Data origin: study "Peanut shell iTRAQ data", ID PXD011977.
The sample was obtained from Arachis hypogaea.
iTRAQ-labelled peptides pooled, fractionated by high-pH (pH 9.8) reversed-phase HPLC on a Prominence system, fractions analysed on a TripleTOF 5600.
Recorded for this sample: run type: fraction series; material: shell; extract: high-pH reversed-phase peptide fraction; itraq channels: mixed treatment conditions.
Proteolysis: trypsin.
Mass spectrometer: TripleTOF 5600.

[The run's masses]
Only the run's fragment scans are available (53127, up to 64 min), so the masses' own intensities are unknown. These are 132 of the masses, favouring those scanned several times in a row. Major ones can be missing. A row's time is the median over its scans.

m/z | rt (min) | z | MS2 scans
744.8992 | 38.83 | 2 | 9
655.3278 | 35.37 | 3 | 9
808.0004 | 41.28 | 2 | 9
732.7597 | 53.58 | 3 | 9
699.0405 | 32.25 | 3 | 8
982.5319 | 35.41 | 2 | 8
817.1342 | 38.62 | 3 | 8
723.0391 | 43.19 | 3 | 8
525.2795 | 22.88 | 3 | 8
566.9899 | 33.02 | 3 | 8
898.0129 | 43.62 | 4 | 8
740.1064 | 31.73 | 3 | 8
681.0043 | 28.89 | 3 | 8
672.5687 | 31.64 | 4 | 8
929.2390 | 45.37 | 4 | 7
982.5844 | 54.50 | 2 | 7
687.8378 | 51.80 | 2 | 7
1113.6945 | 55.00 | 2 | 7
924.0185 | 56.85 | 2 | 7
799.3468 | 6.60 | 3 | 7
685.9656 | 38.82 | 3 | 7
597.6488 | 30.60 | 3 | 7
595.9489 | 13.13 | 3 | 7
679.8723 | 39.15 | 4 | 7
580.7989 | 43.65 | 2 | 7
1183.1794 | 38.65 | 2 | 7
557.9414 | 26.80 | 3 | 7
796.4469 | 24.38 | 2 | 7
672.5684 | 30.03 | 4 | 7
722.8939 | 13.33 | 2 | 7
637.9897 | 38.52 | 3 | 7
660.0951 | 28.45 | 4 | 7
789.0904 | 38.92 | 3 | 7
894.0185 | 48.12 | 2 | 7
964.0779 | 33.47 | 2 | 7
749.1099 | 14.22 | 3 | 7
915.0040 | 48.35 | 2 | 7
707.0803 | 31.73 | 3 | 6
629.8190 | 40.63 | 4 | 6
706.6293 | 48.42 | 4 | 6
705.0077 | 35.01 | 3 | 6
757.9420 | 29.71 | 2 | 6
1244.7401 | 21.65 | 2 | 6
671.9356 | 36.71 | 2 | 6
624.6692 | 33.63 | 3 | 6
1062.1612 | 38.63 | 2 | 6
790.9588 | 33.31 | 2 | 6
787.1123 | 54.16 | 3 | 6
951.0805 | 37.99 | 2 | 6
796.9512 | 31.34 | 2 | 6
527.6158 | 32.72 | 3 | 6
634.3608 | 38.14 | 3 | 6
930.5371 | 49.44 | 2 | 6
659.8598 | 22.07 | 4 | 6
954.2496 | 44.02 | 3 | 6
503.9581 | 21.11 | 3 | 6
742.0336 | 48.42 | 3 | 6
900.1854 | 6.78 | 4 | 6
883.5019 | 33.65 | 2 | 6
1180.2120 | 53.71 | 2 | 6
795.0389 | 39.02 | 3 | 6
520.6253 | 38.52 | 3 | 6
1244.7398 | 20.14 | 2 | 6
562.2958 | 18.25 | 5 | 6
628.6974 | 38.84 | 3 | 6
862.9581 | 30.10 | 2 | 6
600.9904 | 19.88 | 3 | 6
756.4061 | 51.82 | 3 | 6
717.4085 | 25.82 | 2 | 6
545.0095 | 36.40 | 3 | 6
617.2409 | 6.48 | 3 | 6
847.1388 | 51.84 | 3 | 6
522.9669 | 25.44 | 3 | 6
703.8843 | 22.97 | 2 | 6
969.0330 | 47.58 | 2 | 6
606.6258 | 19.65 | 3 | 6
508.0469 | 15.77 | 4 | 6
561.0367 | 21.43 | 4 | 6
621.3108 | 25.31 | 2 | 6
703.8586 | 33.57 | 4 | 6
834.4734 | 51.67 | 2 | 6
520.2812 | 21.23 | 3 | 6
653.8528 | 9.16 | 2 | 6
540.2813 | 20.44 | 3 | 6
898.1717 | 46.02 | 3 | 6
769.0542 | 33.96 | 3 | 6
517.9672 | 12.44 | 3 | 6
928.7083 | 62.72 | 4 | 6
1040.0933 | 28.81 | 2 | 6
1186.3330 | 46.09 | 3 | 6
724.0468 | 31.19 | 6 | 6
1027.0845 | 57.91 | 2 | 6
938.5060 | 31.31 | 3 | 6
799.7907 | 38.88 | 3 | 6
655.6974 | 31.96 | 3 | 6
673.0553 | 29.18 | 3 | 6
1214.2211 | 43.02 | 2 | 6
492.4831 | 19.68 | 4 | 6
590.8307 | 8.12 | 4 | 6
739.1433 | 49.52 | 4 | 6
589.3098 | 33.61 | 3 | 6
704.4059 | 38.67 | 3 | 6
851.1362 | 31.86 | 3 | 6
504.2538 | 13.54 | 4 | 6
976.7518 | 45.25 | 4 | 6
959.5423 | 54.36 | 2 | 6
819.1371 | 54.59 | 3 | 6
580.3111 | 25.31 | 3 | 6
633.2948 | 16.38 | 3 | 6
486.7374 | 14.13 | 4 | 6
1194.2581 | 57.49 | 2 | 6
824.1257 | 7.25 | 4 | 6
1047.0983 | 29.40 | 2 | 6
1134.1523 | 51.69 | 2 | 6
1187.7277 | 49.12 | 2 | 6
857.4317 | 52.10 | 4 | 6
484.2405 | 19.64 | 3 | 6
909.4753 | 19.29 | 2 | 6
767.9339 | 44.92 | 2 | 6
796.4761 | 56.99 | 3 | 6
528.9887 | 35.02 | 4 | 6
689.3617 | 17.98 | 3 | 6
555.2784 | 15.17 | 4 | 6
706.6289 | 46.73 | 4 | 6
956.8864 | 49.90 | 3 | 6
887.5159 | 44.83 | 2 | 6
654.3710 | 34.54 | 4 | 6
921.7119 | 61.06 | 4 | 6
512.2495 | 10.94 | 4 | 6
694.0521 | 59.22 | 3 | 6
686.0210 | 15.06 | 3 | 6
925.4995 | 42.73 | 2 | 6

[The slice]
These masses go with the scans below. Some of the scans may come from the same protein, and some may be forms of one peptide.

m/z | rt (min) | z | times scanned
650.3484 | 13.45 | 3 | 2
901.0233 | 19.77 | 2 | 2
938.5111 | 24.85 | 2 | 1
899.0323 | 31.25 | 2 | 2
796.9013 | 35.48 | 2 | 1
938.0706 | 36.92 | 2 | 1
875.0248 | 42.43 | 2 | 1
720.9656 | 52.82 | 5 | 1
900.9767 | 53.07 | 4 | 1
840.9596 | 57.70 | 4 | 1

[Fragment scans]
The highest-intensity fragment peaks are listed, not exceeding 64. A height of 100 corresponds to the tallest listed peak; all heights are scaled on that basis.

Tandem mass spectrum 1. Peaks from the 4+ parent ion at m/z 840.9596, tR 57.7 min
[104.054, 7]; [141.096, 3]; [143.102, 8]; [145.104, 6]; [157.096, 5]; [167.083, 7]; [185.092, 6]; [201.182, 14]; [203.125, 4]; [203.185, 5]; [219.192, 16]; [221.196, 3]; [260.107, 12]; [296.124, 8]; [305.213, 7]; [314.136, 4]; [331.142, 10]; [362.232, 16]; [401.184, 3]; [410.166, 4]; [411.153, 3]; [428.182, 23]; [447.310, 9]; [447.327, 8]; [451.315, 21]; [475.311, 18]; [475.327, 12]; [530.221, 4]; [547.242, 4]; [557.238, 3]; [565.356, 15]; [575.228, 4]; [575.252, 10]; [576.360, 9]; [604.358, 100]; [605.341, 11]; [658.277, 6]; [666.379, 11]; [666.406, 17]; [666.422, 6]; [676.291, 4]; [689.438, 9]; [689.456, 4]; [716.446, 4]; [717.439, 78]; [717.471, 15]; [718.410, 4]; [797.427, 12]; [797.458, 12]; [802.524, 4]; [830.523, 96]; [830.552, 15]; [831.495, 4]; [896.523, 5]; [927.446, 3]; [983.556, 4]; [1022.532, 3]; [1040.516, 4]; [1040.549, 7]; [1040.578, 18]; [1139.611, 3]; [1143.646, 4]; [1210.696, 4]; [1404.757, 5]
Shortlist: {"[iTRAQ8plex]-GLELIPSENFTSLSVMQAVGSVMTNK[iTRAQ8plex]": "almost certain, 99%"}
Labelled peaks:
[104.054, 7] [Imm-M]; [141.096, 3] [n/a]; [143.102, 8] [n/a]; [145.104, 6] [n/a]; [157.096, 5] [internal VG]; [167.083, 7] [n/a]; [185.092, 6] [internal PS]; [201.182, 14] [n/a]; [203.125, 4] [n/a]; [203.185, 5] [n/a]; [219.192, 16] [n/a]; [221.196, 3] [n/a]; [260.107, 12] [internal MQ]; [296.124, 8] [n/a]; [305.213, 7] [tag ion]; [314.136, 4] [n/a]; [331.142, 10] [internal MQA]; [362.232, 16] [b1]; [401.184, 3] [n/a]; [410.166, 4] [n/a]; [411.153, 3] [n/a]; [428.182, 23] [n/a]; [447.310, 9] [n/a]; [447.327, 8] [a2]; [451.315, 21] [y1]; [475.311, 18] [b2]; [475.327, 12] [n/a]; [530.221, 4] [n/a]; [547.242, 4] [n/a]; [557.238, 3] [n/a]; [565.356, 15] [y2]; [575.228, 4] [n/a]; [575.252, 10] [n/a]; [576.360, 9] [a3]; [604.358, 100] [b3]; [605.341, 11] [n/a]; [658.277, 6] [n/a]; [666.379, 11] [n/a]; [666.406, 17] [y3]; [666.422, 6] [n/a]; [676.291, 4] [internal PSENFT]; [689.438, 9] [n/a]; [689.456, 4] [n/a]; [716.446, 4] [n/a]; [717.439, 78] [b4]; [717.471, 15] [n/a]; [718.410, 4] [n/a]; [797.427, 12] [n/a]; [797.458, 12] [y4]; [802.524, 4] [a5]; [830.523, 96] [b5]; [830.552, 15] [n/a]; [831.495, 4] [n/a]; [896.523, 5] [y5]; [927.446, 3] [n/a]; [983.556, 4] [y6]; [1022.532, 3] [n/a]; [1040.516, 4] [n/a]; [1040.549, 7] [n/a]; [1040.578, 18] [y7]; [1139.611, 3] [y8]; [1143.646, 4] [b8]; [1210.696, 4] [n/a]; [1404.757, 5] [b10]

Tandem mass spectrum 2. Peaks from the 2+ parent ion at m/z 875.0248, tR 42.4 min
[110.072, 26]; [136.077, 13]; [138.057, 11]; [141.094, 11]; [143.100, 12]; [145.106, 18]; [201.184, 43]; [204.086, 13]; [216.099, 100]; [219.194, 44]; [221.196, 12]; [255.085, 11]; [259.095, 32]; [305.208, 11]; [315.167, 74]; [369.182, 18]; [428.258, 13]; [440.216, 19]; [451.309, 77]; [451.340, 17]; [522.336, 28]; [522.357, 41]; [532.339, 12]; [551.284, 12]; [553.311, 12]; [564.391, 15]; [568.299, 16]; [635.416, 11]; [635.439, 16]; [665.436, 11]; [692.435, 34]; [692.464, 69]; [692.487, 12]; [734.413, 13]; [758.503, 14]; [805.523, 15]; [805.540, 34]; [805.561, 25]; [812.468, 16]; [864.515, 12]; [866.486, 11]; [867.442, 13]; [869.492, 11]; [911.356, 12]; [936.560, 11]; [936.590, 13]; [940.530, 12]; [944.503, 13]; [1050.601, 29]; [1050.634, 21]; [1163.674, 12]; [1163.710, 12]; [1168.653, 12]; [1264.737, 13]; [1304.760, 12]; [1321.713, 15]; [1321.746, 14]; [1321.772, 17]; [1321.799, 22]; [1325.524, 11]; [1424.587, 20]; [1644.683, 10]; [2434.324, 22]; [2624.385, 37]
Shortlist: {"TNVIGTLNMLGLAK[iTRAQ8plex]": "almost certain, 99%"}
Labelled peaks:
[110.072, 26] [n/a]; [136.077, 13] [n/a]; [138.057, 11] [n/a]; [141.094, 11] [n/a]; [143.100, 12] [n/a]; [145.106, 18] [n/a]; [201.184, 43] [n/a]; [204.086, 13] [n/a]; [216.099, 100] [b2]; [219.194, 44] [n/a]; [221.196, 12] [n/a]; [255.085, 11] [n/a]; [259.095, 32] [n/a]; [305.208, 11] [n/a]; [315.167, 74] [b3]; [369.182, 18] [n/a]; [428.258, 13] [b4]; [440.216, 19] [n/a]; [451.309, 77] [n/a]; [451.340, 17] [n/a]; [522.336, 28] [n/a]; [522.357, 41] [y2]; [532.339, 12] [n/a]; [551.284, 12] [n/a]; [553.311, 12] [n/a]; [564.391, 15] [n/a]; [568.299, 16] [b6-H2O]; [635.416, 11] [n/a]; [635.439, 16] [y3]; [665.436, 11] [n/a]; [692.435, 34] [n/a]; [692.464, 69] [y4]; [692.487, 12] [n/a]; [734.413, 13] [n/a]; [758.503, 14] [n/a]; [805.523, 15] [n/a]; [805.540, 34] [y5]; [805.561, 25] [n/a]; [812.468, 16] [n/a]; [864.515, 12] [n/a]; [866.486, 11] [parent-NH3²⁺]; [867.442, 13] [n/a]; [869.492, 11] [n/a]; [911.356, 12] [n/a]; [936.560, 11] [n/a]; [936.590, 13] [y6]; [940.530, 12] [n/a]; [944.503, 13] [b9]; [1050.601, 29] [n/a]; [1050.634, 21] [y7]; [1163.674, 12] [n/a]; [1163.710, 12] [y8]; [1168.653, 12] [n/a]; [1264.737, 13] [y9]; [1304.760, 12] [y10-NH3]; [1321.713, 15] [n/a]; [1321.746, 14] [n/a]; [1321.772, 17] [y10]; [1321.799, 22] [n/a]; [1325.524, 11] [n/a]; [1424.587, 20] [n/a]; [1644.683, 10] [n/a]; [2434.324, 22] [n/a]; [2624.385, 37] [n/a]

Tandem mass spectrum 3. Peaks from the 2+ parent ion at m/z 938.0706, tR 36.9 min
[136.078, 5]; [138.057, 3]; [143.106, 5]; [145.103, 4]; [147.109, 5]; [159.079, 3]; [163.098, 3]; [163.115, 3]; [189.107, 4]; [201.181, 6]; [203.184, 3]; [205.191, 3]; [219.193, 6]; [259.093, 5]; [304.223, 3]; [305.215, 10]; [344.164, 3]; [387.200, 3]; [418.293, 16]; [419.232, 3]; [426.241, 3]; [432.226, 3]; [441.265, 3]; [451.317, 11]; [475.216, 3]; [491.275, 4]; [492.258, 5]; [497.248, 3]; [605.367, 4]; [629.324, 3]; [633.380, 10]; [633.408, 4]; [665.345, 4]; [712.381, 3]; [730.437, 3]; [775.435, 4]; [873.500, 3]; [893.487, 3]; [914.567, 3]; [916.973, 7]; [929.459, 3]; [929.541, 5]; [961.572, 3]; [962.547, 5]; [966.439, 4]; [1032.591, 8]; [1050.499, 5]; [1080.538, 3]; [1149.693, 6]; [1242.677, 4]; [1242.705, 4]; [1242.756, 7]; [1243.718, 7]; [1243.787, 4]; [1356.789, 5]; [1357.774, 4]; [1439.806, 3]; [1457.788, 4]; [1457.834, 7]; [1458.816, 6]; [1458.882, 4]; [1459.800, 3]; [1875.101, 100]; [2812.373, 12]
Shortlist: {"[iTRAQ8plex]-ITNPIASVAVIGPYR": "almost certain, 99%"}
Labelled peaks:
[136.078, 5] [Imm-Y]; [138.057, 3] [n/a]; [143.106, 5] [n/a]; [145.103, 4] [n/a]; [147.109, 5] [n/a]; [159.079, 3] [n/a]; [163.098, 3] [n/a]; [163.115, 3] [n/a]; [189.107, 4] [n/a]; [201.181, 6] [n/a]; [203.184, 3] [n/a]; [205.191, 3] [n/a]; [219.193, 6] [n/a]; [259.093, 5] [n/a]; [304.223, 3] [n/a]; [305.215, 10] [tag ion]; [344.164, 3] [n/a]; [387.200, 3] [n/a]; [418.293, 16] [b1]; [419.232, 3] [n/a]; [426.241, 3] [n/a]; [432.226, 3] [n/a]; [441.265, 3] [n/a]; [451.317, 11] [n/a]; [475.216, 3] [n/a]; [491.275, 4] [n/a]; [492.258, 5] [y4]; [497.248, 3] [n/a]; [605.367, 4] [n/a]; [629.324, 3] [n/a]; [633.380, 10] [b3]; [633.408, 4] [n/a]; [665.345, 4] [n/a]; [712.381, 3] [n/a]; [730.437, 3] [b4]; [775.435, 4] [y7]; [873.500, 3] [n/a]; [893.487, 3] [n/a]; [914.567, 3] [b6]; [916.973, 7] [n/a]; [929.459, 3] [n/a]; [929.541, 5] [parent-NH3²⁺]; [961.572, 3] [n/a]; [962.547, 5] [n/a]; [966.439, 4] [n/a]; [1032.591, 8] [y10]; [1050.499, 5] [n/a]; [1080.538, 3] [n/a]; [1149.693, 6] [n/a]; [1242.677, 4] [n/a]; [1242.705, 4] [y12]; [1242.756, 7] [n/a]; [1243.718, 7] [n/a]; [1243.787, 4] [n/a]; [1356.789, 5] [y13]; [1357.774, 4] [n/a]; [1439.806, 3] [y14-H2O]; [1457.788, 4] [n/a]; [1457.834, 7] [y14]; [1458.816, 6] [n/a]; [1458.882, 4] [n/a]; [1459.800, 3] [n/a]; [1875.101, 100] [parent]; [2812.373, 12] [n/a]

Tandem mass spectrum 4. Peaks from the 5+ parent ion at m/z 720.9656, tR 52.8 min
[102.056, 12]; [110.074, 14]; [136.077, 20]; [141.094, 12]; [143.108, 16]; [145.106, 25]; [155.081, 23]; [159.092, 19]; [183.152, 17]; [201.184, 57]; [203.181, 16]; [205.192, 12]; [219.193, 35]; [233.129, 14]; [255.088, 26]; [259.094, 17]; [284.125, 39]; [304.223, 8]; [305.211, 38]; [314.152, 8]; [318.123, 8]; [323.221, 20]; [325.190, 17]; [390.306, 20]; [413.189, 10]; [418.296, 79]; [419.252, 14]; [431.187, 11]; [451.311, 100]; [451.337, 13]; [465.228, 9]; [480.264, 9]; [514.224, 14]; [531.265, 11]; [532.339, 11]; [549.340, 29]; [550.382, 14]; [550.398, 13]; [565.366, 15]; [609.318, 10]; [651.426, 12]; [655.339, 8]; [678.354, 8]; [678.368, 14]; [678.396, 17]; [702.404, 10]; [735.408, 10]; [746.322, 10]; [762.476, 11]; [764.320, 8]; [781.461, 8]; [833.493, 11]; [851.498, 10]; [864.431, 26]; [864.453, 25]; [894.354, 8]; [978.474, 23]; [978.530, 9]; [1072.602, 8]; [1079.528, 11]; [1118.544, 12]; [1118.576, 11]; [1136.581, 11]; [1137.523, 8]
Shortlist: {"[iTRAQ8plex]-LMEGENTGPINIGNPGEFTMTELAETVK[iTRAQ8plex]": "highly likely, 90%"}
Labelled peaks:
[102.056, 12] [n/a]; [110.074, 14] [n/a]; [136.077, 20] [n/a]; [141.094, 12] [n/a]; [143.108, 16] [n/a]; [145.106, 25] [n/a]; [155.081, 23] [n/a]; [159.092, 19] [n/a]; [183.152, 17] [n/a]; [201.184, 57] [n/a]; [203.181, 16] [n/a]; [205.192, 12] [n/a]; [219.193, 35] [n/a]; [233.129, 14] [n/a]; [255.088, 26] [n/a]; [259.094, 17] [n/a]; [284.125, 39] [n/a]; [304.223, 8] [n/a]; [305.211, 38] [tag ion]; [314.152, 8] [n/a]; [318.123, 8] [n/a]; [323.221, 20] [n/a]; [325.190, 17] [n/a]; [390.306, 20] [a1]; [413.189, 10] [n/a]; [418.296, 79] [b1]; [419.252, 14] [n/a]; [431.187, 11] [internal PGEF]; [451.311, 100] [y1]; [451.337, 13] [n/a]; [465.228, 9] [n/a]; [480.264, 9] [n/a]; [514.224, 14] [n/a]; [531.265, 11] [n/a]; [532.339, 11] [n/a]; [549.340, 29] [b2]; [550.382, 14] [y2]; [550.398, 13] [n/a]; [565.366, 15] [n/a]; [609.318, 10] [n/a]; [651.426, 12] [y3]; [655.339, 8] [n/a]; [678.354, 8] [n/a]; [678.368, 14] [b3]; [678.396, 17] [n/a]; [702.404, 10] [n/a]; [735.408, 10] [b4]; [746.322, 10] [n/a]; [762.476, 11] [y4-H2O]; [764.320, 8] [n/a]; [781.461, 8] [n/a]; [833.493, 11] [y5-H2O]; [851.498, 10] [y5]; [864.431, 26] [n/a]; [864.453, 25] [b5]; [894.354, 8] [n/a]; [978.474, 23] [b6]; [978.530, 9] [n/a]; [1072.602, 8] [n/a]; [1079.528, 11] [b7]; [1118.544, 12] [b8-H2O]; [1118.576, 11] [n/a]; [1136.581, 11] [n/a]; [1137.523, 8] [n/a]

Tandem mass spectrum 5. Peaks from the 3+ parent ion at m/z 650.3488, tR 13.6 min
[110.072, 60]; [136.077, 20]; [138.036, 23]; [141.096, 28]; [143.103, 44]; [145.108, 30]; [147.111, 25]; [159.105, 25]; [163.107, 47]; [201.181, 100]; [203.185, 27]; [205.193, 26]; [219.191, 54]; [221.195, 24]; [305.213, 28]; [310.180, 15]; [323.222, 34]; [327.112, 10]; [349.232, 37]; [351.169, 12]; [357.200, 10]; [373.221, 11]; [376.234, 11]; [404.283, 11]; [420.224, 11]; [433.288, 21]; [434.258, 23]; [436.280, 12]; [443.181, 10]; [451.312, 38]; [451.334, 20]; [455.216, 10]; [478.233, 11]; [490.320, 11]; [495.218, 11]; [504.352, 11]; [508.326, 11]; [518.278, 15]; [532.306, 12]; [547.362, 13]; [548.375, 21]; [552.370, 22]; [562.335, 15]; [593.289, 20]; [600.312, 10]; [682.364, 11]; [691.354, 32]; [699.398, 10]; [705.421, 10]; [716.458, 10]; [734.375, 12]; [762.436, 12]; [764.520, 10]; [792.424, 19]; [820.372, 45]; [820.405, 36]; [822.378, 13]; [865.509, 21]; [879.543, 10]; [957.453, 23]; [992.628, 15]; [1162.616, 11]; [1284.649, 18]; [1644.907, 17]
Shortlist: {"[iTRAQ8plex]-QEEEHLDVLTK[iTRAQ8plex]": "almost certain, 98%"}
Labelled peaks:
[110.072, 60] [Imm-H]; [136.077, 20] [n/a]; [138.036, 23] [n/a]; [141.096, 28] [n/a]; [143.103, 44] [n/a]; [145.108, 30] [n/a]; [147.111, 25] [n/a]; [159.105, 25] [n/a]; [163.107, 47] [n/a]; [201.181, 100] [n/a]; [203.185, 27] [n/a]; [205.193, 26] [n/a]; [219.191, 54] [n/a]; [221.195, 24] [n/a]; [305.213, 28] [tag ion]; [310.180, 15] [n/a]; [323.222, 34] [n/a]; [327.112, 10] [n/a]; [349.232, 37] [n/a]; [351.169, 12] [n/a]; [357.200, 10] [n/a]; [373.221, 11] [n/a]; [376.234, 11] [n/a]; [404.283, 11] [n/a]; [420.224, 11] [n/a]; [433.288, 21] [n/a]; [434.258, 23] [n/a]; [436.280, 12] [n/a]; [443.181, 10] [n/a]; [451.312, 38] [y1]; [451.334, 20] [n/a]; [455.216, 10] [n/a]; [478.233, 11] [n/a]; [490.320, 11] [n/a]; [495.218, 11] [internal EHLD]; [504.352, 11] [n/a]; [508.326, 11] [n/a]; [518.278, 15] [n/a]; [532.306, 12] [n/a]; [547.362, 13] [n/a]; [548.375, 21] [n/a]; [552.370, 22] [y2]; [562.335, 15] [n/a]; [593.289, 20] [b7²⁺]; [600.312, 10] [n/a]; [682.364, 11] [n/a]; [691.354, 32] [b3]; [699.398, 10] [n/a]; [705.421, 10] [n/a]; [716.458, 10] [n/a]; [734.375, 12] [n/a]; [762.436, 12] [n/a]; [764.520, 10] [y4]; [792.424, 19] [n/a]; [820.372, 45] [n/a]; [820.405, 36] [b4]; [822.378, 13] [n/a]; [865.509, 21] [n/a]; [879.543, 10] [y5]; [957.453, 23] [b5]; [992.628, 15] [y6]; [1162.616, 11] [n/a]; [1284.649, 18] [b8]; [1644.907, 17] [n/a]

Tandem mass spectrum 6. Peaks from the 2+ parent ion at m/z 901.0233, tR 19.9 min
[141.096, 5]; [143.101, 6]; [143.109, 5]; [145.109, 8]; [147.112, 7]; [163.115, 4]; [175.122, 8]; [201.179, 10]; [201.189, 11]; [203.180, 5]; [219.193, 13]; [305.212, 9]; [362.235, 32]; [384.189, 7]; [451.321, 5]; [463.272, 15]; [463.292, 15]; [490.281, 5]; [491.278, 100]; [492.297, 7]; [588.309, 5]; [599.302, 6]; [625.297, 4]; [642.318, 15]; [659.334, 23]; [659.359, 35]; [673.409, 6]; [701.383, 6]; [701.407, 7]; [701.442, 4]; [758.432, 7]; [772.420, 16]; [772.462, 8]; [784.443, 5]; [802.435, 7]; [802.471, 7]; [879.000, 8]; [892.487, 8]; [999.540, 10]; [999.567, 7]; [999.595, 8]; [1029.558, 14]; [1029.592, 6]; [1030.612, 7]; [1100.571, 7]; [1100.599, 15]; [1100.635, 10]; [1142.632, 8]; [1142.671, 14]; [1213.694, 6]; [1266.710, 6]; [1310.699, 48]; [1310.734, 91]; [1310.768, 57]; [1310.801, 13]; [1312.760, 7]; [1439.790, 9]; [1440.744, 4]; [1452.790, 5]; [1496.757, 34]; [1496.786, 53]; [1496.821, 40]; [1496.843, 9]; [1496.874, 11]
Shortlist: {"[iTRAQ8plex]-GEPLTVQLPGTQTR": "almost certain, 99%"}
Labelled peaks:
[141.096, 5] [n/a]; [143.101, 6] [n/a]; [143.109, 5] [n/a]; [145.109, 8] [n/a]; [147.112, 7] [n/a]; [163.115, 4] [n/a]; [175.122, 8] [n/a]; [201.179, 10] [n/a]; [201.189, 11] [n/a]; [203.180, 5] [n/a]; [219.193, 13] [n/a]; [305.212, 9] [tag ion]; [362.235, 32] [b1]; [384.189, 7] [internal PGTQ]; [451.321, 5] [n/a]; [463.272, 15] [n/a]; [463.292, 15] [n/a]; [490.281, 5] [n/a]; [491.278, 100] [b2]; [492.297, 7] [n/a]; [588.309, 5] [n/a]; [599.302, 6] [n/a]; [625.297, 4] [n/a]; [642.318, 15] [y6-NH3]; [659.334, 23] [n/a]; [659.359, 35] [y6]; [673.409, 6] [n/a]; [701.383, 6] [n/a]; [701.407, 7] [b4]; [701.442, 4] [n/a]; [758.432, 7] [n/a]; [772.420, 16] [y7]; [772.462, 8] [n/a]; [784.443, 5] [b5-H2O]; [802.435, 7] [n/a]; [802.471, 7] [b5]; [879.000, 8] [n/a]; [892.487, 8] [parent-NH3²⁺]; [999.540, 10] [n/a]; [999.567, 7] [y9]; [999.595, 8] [n/a]; [1029.558, 14] [n/a]; [1029.592, 6] [b7]; [1030.612, 7] [n/a]; [1100.571, 7] [n/a]; [1100.599, 15] [y10]; [1100.635, 10] [n/a]; [1142.632, 8] [n/a]; [1142.671, 14] [b8]; [1213.694, 6] [y11]; [1266.710, 6] [n/a]; [1310.699, 48] [n/a]; [1310.734, 91] [y12]; [1310.768, 57] [n/a]; [1310.801, 13] [n/a]; [1312.760, 7] [n/a]; [1439.790, 9] [y13]; [1440.744, 4] [n/a]; [1452.790, 5] [n/a]; [1496.757, 34] [n/a]; [1496.786, 53] [n/a]; [1496.821, 40] [n/a]; [1496.843, 9] [n/a]; [1496.874, 11] [n/a]

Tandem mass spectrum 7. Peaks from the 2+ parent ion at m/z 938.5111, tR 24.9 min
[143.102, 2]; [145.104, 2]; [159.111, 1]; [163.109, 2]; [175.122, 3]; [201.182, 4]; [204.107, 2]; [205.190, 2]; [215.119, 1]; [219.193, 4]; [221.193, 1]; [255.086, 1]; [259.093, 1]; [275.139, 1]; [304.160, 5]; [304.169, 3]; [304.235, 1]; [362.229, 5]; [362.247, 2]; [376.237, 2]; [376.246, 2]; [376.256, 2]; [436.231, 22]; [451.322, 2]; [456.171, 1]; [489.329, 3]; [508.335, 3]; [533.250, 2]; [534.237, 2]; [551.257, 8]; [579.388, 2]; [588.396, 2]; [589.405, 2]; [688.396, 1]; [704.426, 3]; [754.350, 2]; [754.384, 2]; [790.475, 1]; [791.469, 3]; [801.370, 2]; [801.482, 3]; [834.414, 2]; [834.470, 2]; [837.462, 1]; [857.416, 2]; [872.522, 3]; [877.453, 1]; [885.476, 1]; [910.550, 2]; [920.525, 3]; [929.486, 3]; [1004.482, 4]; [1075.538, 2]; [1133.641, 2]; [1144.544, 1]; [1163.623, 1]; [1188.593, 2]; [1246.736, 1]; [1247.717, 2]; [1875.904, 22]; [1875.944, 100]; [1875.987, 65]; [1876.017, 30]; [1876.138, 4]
Shortlist: {"[iTRAQ8plex]-GPQTLAFNLPNDER": "highly likely, 90%"}
Labelled peaks:
[143.102, 2] [n/a]; [145.104, 2] [n/a]; [159.111, 1] [n/a]; [163.109, 2] [n/a]; [175.122, 3] [y1]; [201.182, 4] [n/a]; [204.107, 2] [n/a]; [205.190, 2] [n/a]; [215.119, 1] [n/a]; [219.193, 4] [n/a]; [221.193, 1] [n/a]; [255.086, 1] [n/a]; [259.093, 1] [n/a]; [275.139, 1] [n/a]; [304.160, 5] [y2]; [304.169, 3] [n/a]; [304.235, 1] [n/a]; [362.229, 5] [b1]; [362.247, 2] [n/a]; [376.237, 2] [n/a]; [376.246, 2] [n/a]; [376.256, 2] [n/a]; [436.231, 22] [n/a]; [451.322, 2] [n/a]; [456.171, 1] [n/a]; [489.329, 3] [n/a]; [508.335, 3] [n/a]; [533.250, 2] [n/a]; [534.237, 2] [n/a]; [551.257, 8] [n/a]; [579.388, 2] [n/a]; [588.396, 2] [n/a]; [589.405, 2] [n/a]; [688.396, 1] [b4]; [704.426, 3] [n/a]; [754.350, 2] [n/a]; [754.384, 2] [n/a]; [790.475, 1] [n/a]; [791.469, 3] [n/a]; [801.370, 2] [n/a]; [801.482, 3] [b5]; [834.414, 2] [n/a]; [834.470, 2] [n/a]; [837.462, 1] [n/a]; [857.416, 2] [y7]; [872.522, 3] [b6]; [877.453, 1] [n/a]; [885.476, 1] [n/a]; [910.550, 2] [n/a]; [920.525, 3] [n/a]; [929.486, 3] [parent-H2O²⁺]; [1004.482, 4] [y8]; [1075.538, 2] [y9]; [1133.641, 2] [b8]; [1144.544, 1] [n/a]; [1163.623, 1] [n/a]; [1188.593, 2] [y10]; [1246.736, 1] [b9]; [1247.717, 2] [n/a]; [1875.904, 22] [n/a]; [1875.944, 100] [n/a]; [1875.987, 65] [parent]; [1876.017, 30] [n/a]; [1876.138, 4] [n/a]

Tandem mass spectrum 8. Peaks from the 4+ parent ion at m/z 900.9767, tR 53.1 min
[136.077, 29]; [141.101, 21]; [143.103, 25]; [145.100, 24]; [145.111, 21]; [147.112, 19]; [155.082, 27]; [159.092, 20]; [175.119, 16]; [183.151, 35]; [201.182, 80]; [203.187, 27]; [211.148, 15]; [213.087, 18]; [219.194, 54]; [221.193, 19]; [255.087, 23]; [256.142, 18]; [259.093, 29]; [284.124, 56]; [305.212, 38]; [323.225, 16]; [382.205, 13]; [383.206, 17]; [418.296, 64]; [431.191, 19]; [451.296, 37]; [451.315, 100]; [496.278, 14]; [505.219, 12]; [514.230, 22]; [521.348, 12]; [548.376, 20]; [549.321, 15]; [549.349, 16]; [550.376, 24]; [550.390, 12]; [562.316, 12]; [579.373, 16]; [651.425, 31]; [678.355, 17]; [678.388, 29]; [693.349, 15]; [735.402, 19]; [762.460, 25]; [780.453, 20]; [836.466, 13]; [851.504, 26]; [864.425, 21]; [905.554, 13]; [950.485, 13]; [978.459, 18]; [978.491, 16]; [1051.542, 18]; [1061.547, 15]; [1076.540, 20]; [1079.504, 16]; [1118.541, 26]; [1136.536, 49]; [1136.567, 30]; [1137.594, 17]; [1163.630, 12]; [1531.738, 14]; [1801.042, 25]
The same neutral mass as scan 4, at another charge and at about the same time. The peaks in common include that scan's b1, b4, b6, y1, y2, y3 and y5.
Shortlist: {"[iTRAQ8plex]-LMEGENTGPINIGNPGEFTMTELAETVK[iTRAQ8plex]": "highly likely, 90%"}
Labelled peaks:
[136.077, 29] [n/a]; [141.101, 21] [n/a]; [143.103, 25] [n/a]; [145.100, 24] [n/a]; [145.111, 21] [n/a]; [147.112, 19] [n/a]; [155.082, 27] [n/a]; [159.092, 20] [n/a]; [175.119, 16] [n/a]; [183.151, 35] [n/a]; [201.182, 80] [n/a]; [203.187, 27] [n/a]; [211.148, 15] [n/a]; [213.087, 18] [n/a]; [219.194, 54] [n/a]; [221.193, 19] [n/a]; [255.087, 23] [n/a]; [256.142, 18] [n/a]; [259.093, 29] [n/a]; [284.124, 56] [internal PGE]; [305.212, 38] [tag ion]; [323.225, 16] [n/a]; [382.205, 13] [n/a]; [383.206, 17] [n/a]; [418.296, 64] [b1]; [431.191, 19] [internal PGEF]; [451.296, 37] [n/a]; [451.315, 100] [y1]; [496.278, 14] [n/a]; [505.219, 12] [n/a]; [514.230, 22] [n/a]; [521.348, 12] [a2]; [548.376, 20] [n/a]; [549.321, 15] [n/a]; [549.349, 16] [n/a]; [550.376, 24] [n/a]; [550.390, 12] [y2]; [562.316, 12] [n/a]; [579.373, 16] [n/a]; [651.425, 31] [y3]; [678.355, 17] [n/a]; [678.388, 29] [b3]; [693.349, 15] [n/a]; [735.402, 19] [b4]; [762.460, 25] [y4-H2O]; [780.453, 20] [n/a]; [836.466, 13] [n/a]; [851.504, 26] [y5]; [864.425, 21] [n/a]; [905.554, 13] [n/a]; [950.485, 13] [n/a]; [978.459, 18] [n/a]; [978.491, 16] [b6]; [1051.542, 18] [n/a]; [1061.547, 15] [n/a]; [1076.540, 20] [n/a]; [1079.504, 16] [n/a]; [1118.541, 26] [b8-H2O]; [1136.536, 49] [n/a]; [1136.567, 30] [b8]; [1137.594, 17] [n/a]; [1163.630, 12] [n/a]; [1531.738, 14] [n/a]; [1801.042, 25] [n/a]

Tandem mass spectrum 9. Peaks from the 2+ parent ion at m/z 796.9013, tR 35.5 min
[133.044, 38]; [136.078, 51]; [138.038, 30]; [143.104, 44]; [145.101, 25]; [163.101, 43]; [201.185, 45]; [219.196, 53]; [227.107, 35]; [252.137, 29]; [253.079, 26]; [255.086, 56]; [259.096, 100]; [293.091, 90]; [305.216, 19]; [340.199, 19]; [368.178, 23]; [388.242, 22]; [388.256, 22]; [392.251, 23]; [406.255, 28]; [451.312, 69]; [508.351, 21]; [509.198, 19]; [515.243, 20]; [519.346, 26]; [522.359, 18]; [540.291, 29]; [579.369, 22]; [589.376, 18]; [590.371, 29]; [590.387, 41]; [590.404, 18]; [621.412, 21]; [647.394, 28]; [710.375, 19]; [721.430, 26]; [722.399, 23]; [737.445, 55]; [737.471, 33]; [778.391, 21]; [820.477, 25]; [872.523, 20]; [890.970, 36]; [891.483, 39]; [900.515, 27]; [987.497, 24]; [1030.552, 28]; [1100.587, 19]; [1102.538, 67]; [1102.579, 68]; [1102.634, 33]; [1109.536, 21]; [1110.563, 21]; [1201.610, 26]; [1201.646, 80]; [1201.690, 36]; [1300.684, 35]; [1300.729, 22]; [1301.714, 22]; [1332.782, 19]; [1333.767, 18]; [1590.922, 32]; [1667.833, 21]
Shortlist: {"[iTRAQ8plex]-TIAFYSDVVC[Carbamidomethyl]N": "almost certain, 99%"}
Labelled peaks:
[133.044, 38] [Imm-C(cam)]; [136.078, 51] [Imm-Y]; [138.038, 30] [n/a]; [143.104, 44] [n/a]; [145.101, 25] [n/a]; [163.101, 43] [n/a]; [201.185, 45] [n/a]; [219.196, 53] [n/a]; [227.107, 35] [n/a]; [252.137, 29] [n/a]; [253.079, 26] [n/a]; [255.086, 56] [n/a]; [259.096, 100] [n/a]; [293.091, 90] [y2]; [305.216, 19] [tag ion]; [340.199, 19] [n/a]; [368.178, 23] [n/a]; [388.242, 22] [n/a]; [388.256, 22] [n/a]; [392.251, 23] [n/a]; [406.255, 28] [b1]; [451.312, 69] [n/a]; [508.351, 21] [n/a]; [509.198, 19] [n/a]; [515.243, 20] [n/a]; [519.346, 26] [b2]; [522.359, 18] [n/a]; [540.291, 29] [n/a]; [579.369, 22] [n/a]; [589.376, 18] [n/a]; [590.371, 29] [n/a]; [590.387, 41] [b3]; [590.404, 18] [n/a]; [621.412, 21] [n/a]; [647.394, 28] [n/a]; [710.375, 19] [n/a]; [721.430, 26] [n/a]; [722.399, 23] [n/a]; [737.445, 55] [b4]; [737.471, 33] [n/a]; [778.391, 21] [n/a]; [820.477, 25] [n/a]; [872.523, 20] [a5]; [890.970, 36] [n/a]; [891.483, 39] [n/a]; [900.515, 27] [b5]; [987.497, 24] [n/a]; [1030.552, 28] [n/a]; [1100.587, 19] [n/a]; [1102.538, 67] [n/a]; [1102.579, 68] [b7]; [1102.634, 33] [n/a]; [1109.536, 21] [n/a]; [1110.563, 21] [n/a]; [1201.610, 26] [n/a]; [1201.646, 80] [b8]; [1201.690, 36] [n/a]; [1300.684, 35] [n/a]; [1300.729, 22] [b9]; [1301.714, 22] [n/a]; [1332.782, 19] [n/a]; [1333.767, 18] [n/a]; [1590.922, 32] [n/a]; [1667.833, 21] [n/a]

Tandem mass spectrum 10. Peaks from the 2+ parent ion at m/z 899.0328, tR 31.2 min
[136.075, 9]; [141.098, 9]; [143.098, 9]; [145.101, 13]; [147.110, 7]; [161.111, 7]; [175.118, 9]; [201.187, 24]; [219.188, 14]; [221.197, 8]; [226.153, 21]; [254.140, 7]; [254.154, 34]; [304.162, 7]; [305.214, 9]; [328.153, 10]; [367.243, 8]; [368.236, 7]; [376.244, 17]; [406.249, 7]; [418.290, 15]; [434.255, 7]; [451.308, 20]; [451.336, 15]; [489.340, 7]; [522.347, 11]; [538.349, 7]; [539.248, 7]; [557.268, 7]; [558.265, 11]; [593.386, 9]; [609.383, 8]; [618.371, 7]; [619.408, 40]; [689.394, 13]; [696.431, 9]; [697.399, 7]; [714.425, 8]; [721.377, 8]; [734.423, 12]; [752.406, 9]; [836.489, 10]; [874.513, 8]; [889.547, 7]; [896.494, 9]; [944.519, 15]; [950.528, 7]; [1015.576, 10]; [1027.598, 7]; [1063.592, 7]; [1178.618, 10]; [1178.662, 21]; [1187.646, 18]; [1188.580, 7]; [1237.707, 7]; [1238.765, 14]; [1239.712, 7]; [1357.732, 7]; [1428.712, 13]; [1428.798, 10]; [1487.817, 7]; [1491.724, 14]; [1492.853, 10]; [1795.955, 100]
Shortlist: {"[iTRAQ8plex]-ALEAFNLDPAK[iTRAQ8plex]": "almost certain, 99%"}
Labelled peaks:
[136.075, 9] [n/a]; [141.098, 9] [n/a]; [143.098, 9] [n/a]; [145.101, 13] [n/a]; [147.110, 7] [n/a]; [161.111, 7] [n/a]; [175.118, 9] [n/a]; [201.187, 24] [n/a]; [219.188, 14] [n/a]; [221.197, 8] [n/a]; [226.153, 21] [n/a]; [254.140, 7] [n/a]; [254.154, 34] [n/a]; [304.162, 7] [n/a]; [305.214, 9] [n/a]; [328.153, 10] [n/a]; [367.243, 8] [n/a]; [368.236, 7] [n/a]; [376.244, 17] [b1]; [406.249, 7] [n/a]; [418.290, 15] [n/a]; [434.255, 7] [n/a]; [451.308, 20] [y1]; [451.336, 15] [n/a]; [489.340, 7] [b2]; [522.347, 11] [y2]; [538.349, 7] [n/a]; [539.248, 7] [n/a]; [557.268, 7] [n/a]; [558.265, 11] [n/a]; [593.386, 9] [n/a]; [609.383, 8] [n/a]; [618.371, 7] [b3]; [619.408, 40] [y3]; [689.394, 13] [b4]; [696.431, 9] [n/a]; [697.399, 7] [n/a]; [714.425, 8] [n/a]; [721.377, 8] [n/a]; [734.423, 12] [y4]; [752.406, 9] [n/a]; [836.489, 10] [b5]; [874.513, 8] [n/a]; [889.547, 7] [n/a]; [896.494, 9] [n/a]; [944.519, 15] [y6-NH3]; [950.528, 7] [b6]; [1015.576, 10] [n/a]; [1027.598, 7] [n/a]; [1063.592, 7] [b7]; [1178.618, 10] [b8]; [1178.662, 21] [n/a]; [1187.646, 18] [n/a]; [1188.580, 7] [n/a]; [1237.707, 7] [n/a]; [1238.765, 14] [n/a]; [1239.712, 7] [n/a]; [1357.732, 7] [n/a]; [1428.712, 13] [n/a]; [1428.798, 10] [n/a]; [1487.817, 7] [n/a]; [1491.724, 14] [n/a]; [1492.853, 10] [n/a]; [1795.955, 100] [n/a]

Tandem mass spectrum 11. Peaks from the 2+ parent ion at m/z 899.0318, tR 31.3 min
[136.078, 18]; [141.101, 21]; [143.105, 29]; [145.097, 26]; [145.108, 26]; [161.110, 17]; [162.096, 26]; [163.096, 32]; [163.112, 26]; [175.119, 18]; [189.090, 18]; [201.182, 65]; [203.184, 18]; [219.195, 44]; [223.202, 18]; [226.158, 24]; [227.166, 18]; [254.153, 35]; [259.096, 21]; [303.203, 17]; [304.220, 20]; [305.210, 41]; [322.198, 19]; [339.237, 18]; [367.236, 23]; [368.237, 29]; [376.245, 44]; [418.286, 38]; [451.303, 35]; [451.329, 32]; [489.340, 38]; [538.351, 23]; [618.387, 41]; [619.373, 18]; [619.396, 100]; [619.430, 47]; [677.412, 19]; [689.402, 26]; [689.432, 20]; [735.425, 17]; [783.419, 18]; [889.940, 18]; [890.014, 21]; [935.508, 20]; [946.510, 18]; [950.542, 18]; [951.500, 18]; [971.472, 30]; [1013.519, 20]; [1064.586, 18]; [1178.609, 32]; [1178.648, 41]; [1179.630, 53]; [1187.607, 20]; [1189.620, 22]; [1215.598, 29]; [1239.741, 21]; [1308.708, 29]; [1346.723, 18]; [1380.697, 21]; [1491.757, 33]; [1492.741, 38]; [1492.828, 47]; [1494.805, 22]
The same precursor as scan 10 and at about the same time. The peaks in common include scan 10's b1, b2, b4, b6 and y3.
Shortlist: {"[iTRAQ8plex]-ALEAFNLDPAK[iTRAQ8plex]": "almost certain, 99%"}
Labelled peaks:
[136.078, 18] [n/a]; [141.101, 21] [n/a]; [143.105, 29] [n/a]; [145.097, 26] [n/a]; [145.108, 26] [n/a]; [161.110, 17] [n/a]; [162.096, 26] [n/a]; [163.096, 32] [n/a]; [163.112, 26] [n/a]; [175.119, 18] [n/a]; [189.090, 18] [n/a]; [201.182, 65] [n/a]; [203.184, 18] [n/a]; [219.195, 44] [n/a]; [223.202, 18] [n/a]; [226.158, 24] [n/a]; [227.166, 18] [n/a]; [254.153, 35] [n/a]; [259.096, 21] [n/a]; [303.203, 17] [n/a]; [304.220, 20] [n/a]; [305.210, 41] [tag ion]; [322.198, 19] [n/a]; [339.237, 18] [n/a]; [367.236, 23] [n/a]; [368.237, 29] [n/a]; [376.245, 44] [b1]; [418.286, 38] [n/a]; [451.303, 35] [n/a]; [451.329, 32] [n/a]; [489.340, 38] [b2]; [538.351, 23] [n/a]; [618.387, 41] [b3]; [619.373, 18] [n/a]; [619.396, 100] [y3]; [619.430, 47] [n/a]; [677.412, 19] [n/a]; [689.402, 26] [b4]; [689.432, 20] [n/a]; [735.425, 17] [n/a]; [783.419, 18] [n/a]; [889.940, 18] [n/a]; [890.014, 21] [parent-H2O²⁺]; [935.508, 20] [n/a]; [946.510, 18] [n/a]; [950.542, 18] [b6]; [951.500, 18] [n/a]; [971.472, 30] [n/a]; [1013.519, 20] [n/a]; [1064.586, 18] [n/a]; [1178.609, 32] [n/a]; [1178.648, 41] [b8]; [1179.630, 53] [n/a]; [1187.607, 20] [n/a]; [1189.620, 22] [n/a]; [1215.598, 29] [n/a]; [1239.741, 21] [n/a]; [1308.708, 29] [y9]; [1346.723, 18] [b10]; [1380.697, 21] [n/a]; [1491.757, 33] [n/a]; [1492.741, 38] [n/a]; [1492.828, 47] [n/a]; [1494.805, 22] [n/a]

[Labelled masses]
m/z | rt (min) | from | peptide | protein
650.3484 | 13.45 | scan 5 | [iTRAQ8plex]-QEEEHLDVLTK[iTRAQ8plex] | Nudix hydrolase domain-containing protein (A0A445DL13)
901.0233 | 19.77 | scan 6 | [iTRAQ8plex]-GEPLTVQLPGTQTR | UDP-glucuronate decarboxylase (A0A445A9Z7)
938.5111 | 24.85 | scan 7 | [iTRAQ8plex]-GPQTLAFNLPNDER | Nudix hydrolase domain-containing protein (A0A445DL13)
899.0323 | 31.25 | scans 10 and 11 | [iTRAQ8plex]-ALEAFNLDPAK[iTRAQ8plex] | Serine hydroxymethyltransferase (A0A444Y9V9)
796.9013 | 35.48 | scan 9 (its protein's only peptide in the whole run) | [iTRAQ8plex]-TIAFYSDVVC[Carbamidomethyl]N | peptidylprolyl isomerase (A0A445AD11) (rests on one peptide)
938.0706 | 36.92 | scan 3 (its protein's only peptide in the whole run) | [iTRAQ8plex]-ITNPIASVAVIGPYR | GB1/RHD3-type G domain-containing protein (A0A444YGJ7) (rests on one peptide)
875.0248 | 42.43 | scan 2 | TNVIGTLNMLGLAK[iTRAQ8plex] | UDP-glucuronate decarboxylase (A0A445A9Z7)
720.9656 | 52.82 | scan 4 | [iTRAQ8plex]-LMEGENTGPINIGNPGEFTMTELAETVK[iTRAQ8plex] | UDP-glucuronate decarboxylase (A0A445A9Z7)
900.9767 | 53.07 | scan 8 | [iTRAQ8plex]-LMEGENTGPINIGNPGEFTMTELAETVK[iTRAQ8plex] | UDP-glucuronate decarboxylase (A0A445A9Z7)
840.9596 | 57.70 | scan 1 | [iTRAQ8plex]-GLELIPSENFTSLSVMQAVGSVMTNK[iTRAQ8plex] | Serine hydroxymethyltransferase (A0A444Y9V9)

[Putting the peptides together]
- Scans 1, 10 and 11: 2 peptides of Serine hydroxymethyltransferase (Ahy_B07g086518, A0A444Y9V9). These scans cover residues 67-92 and 120-130 of its 530 residues.
- Scans 2, 4, 6 and 8: 3 peptides of UDP-glucuronate decarboxylase (Ahy_B03g068404, A0A445A9Z7). These scans cover residues 881-894, 987-1000 and 1015-1042 of its 1457 residues.
- Scans 5 and 7: 2 peptides of Nudix hydrolase domain-containing protein (Ahy_A04g021623, A0A445DL13). These scans cover residues 12-22 and 534-547 of its 798 residues.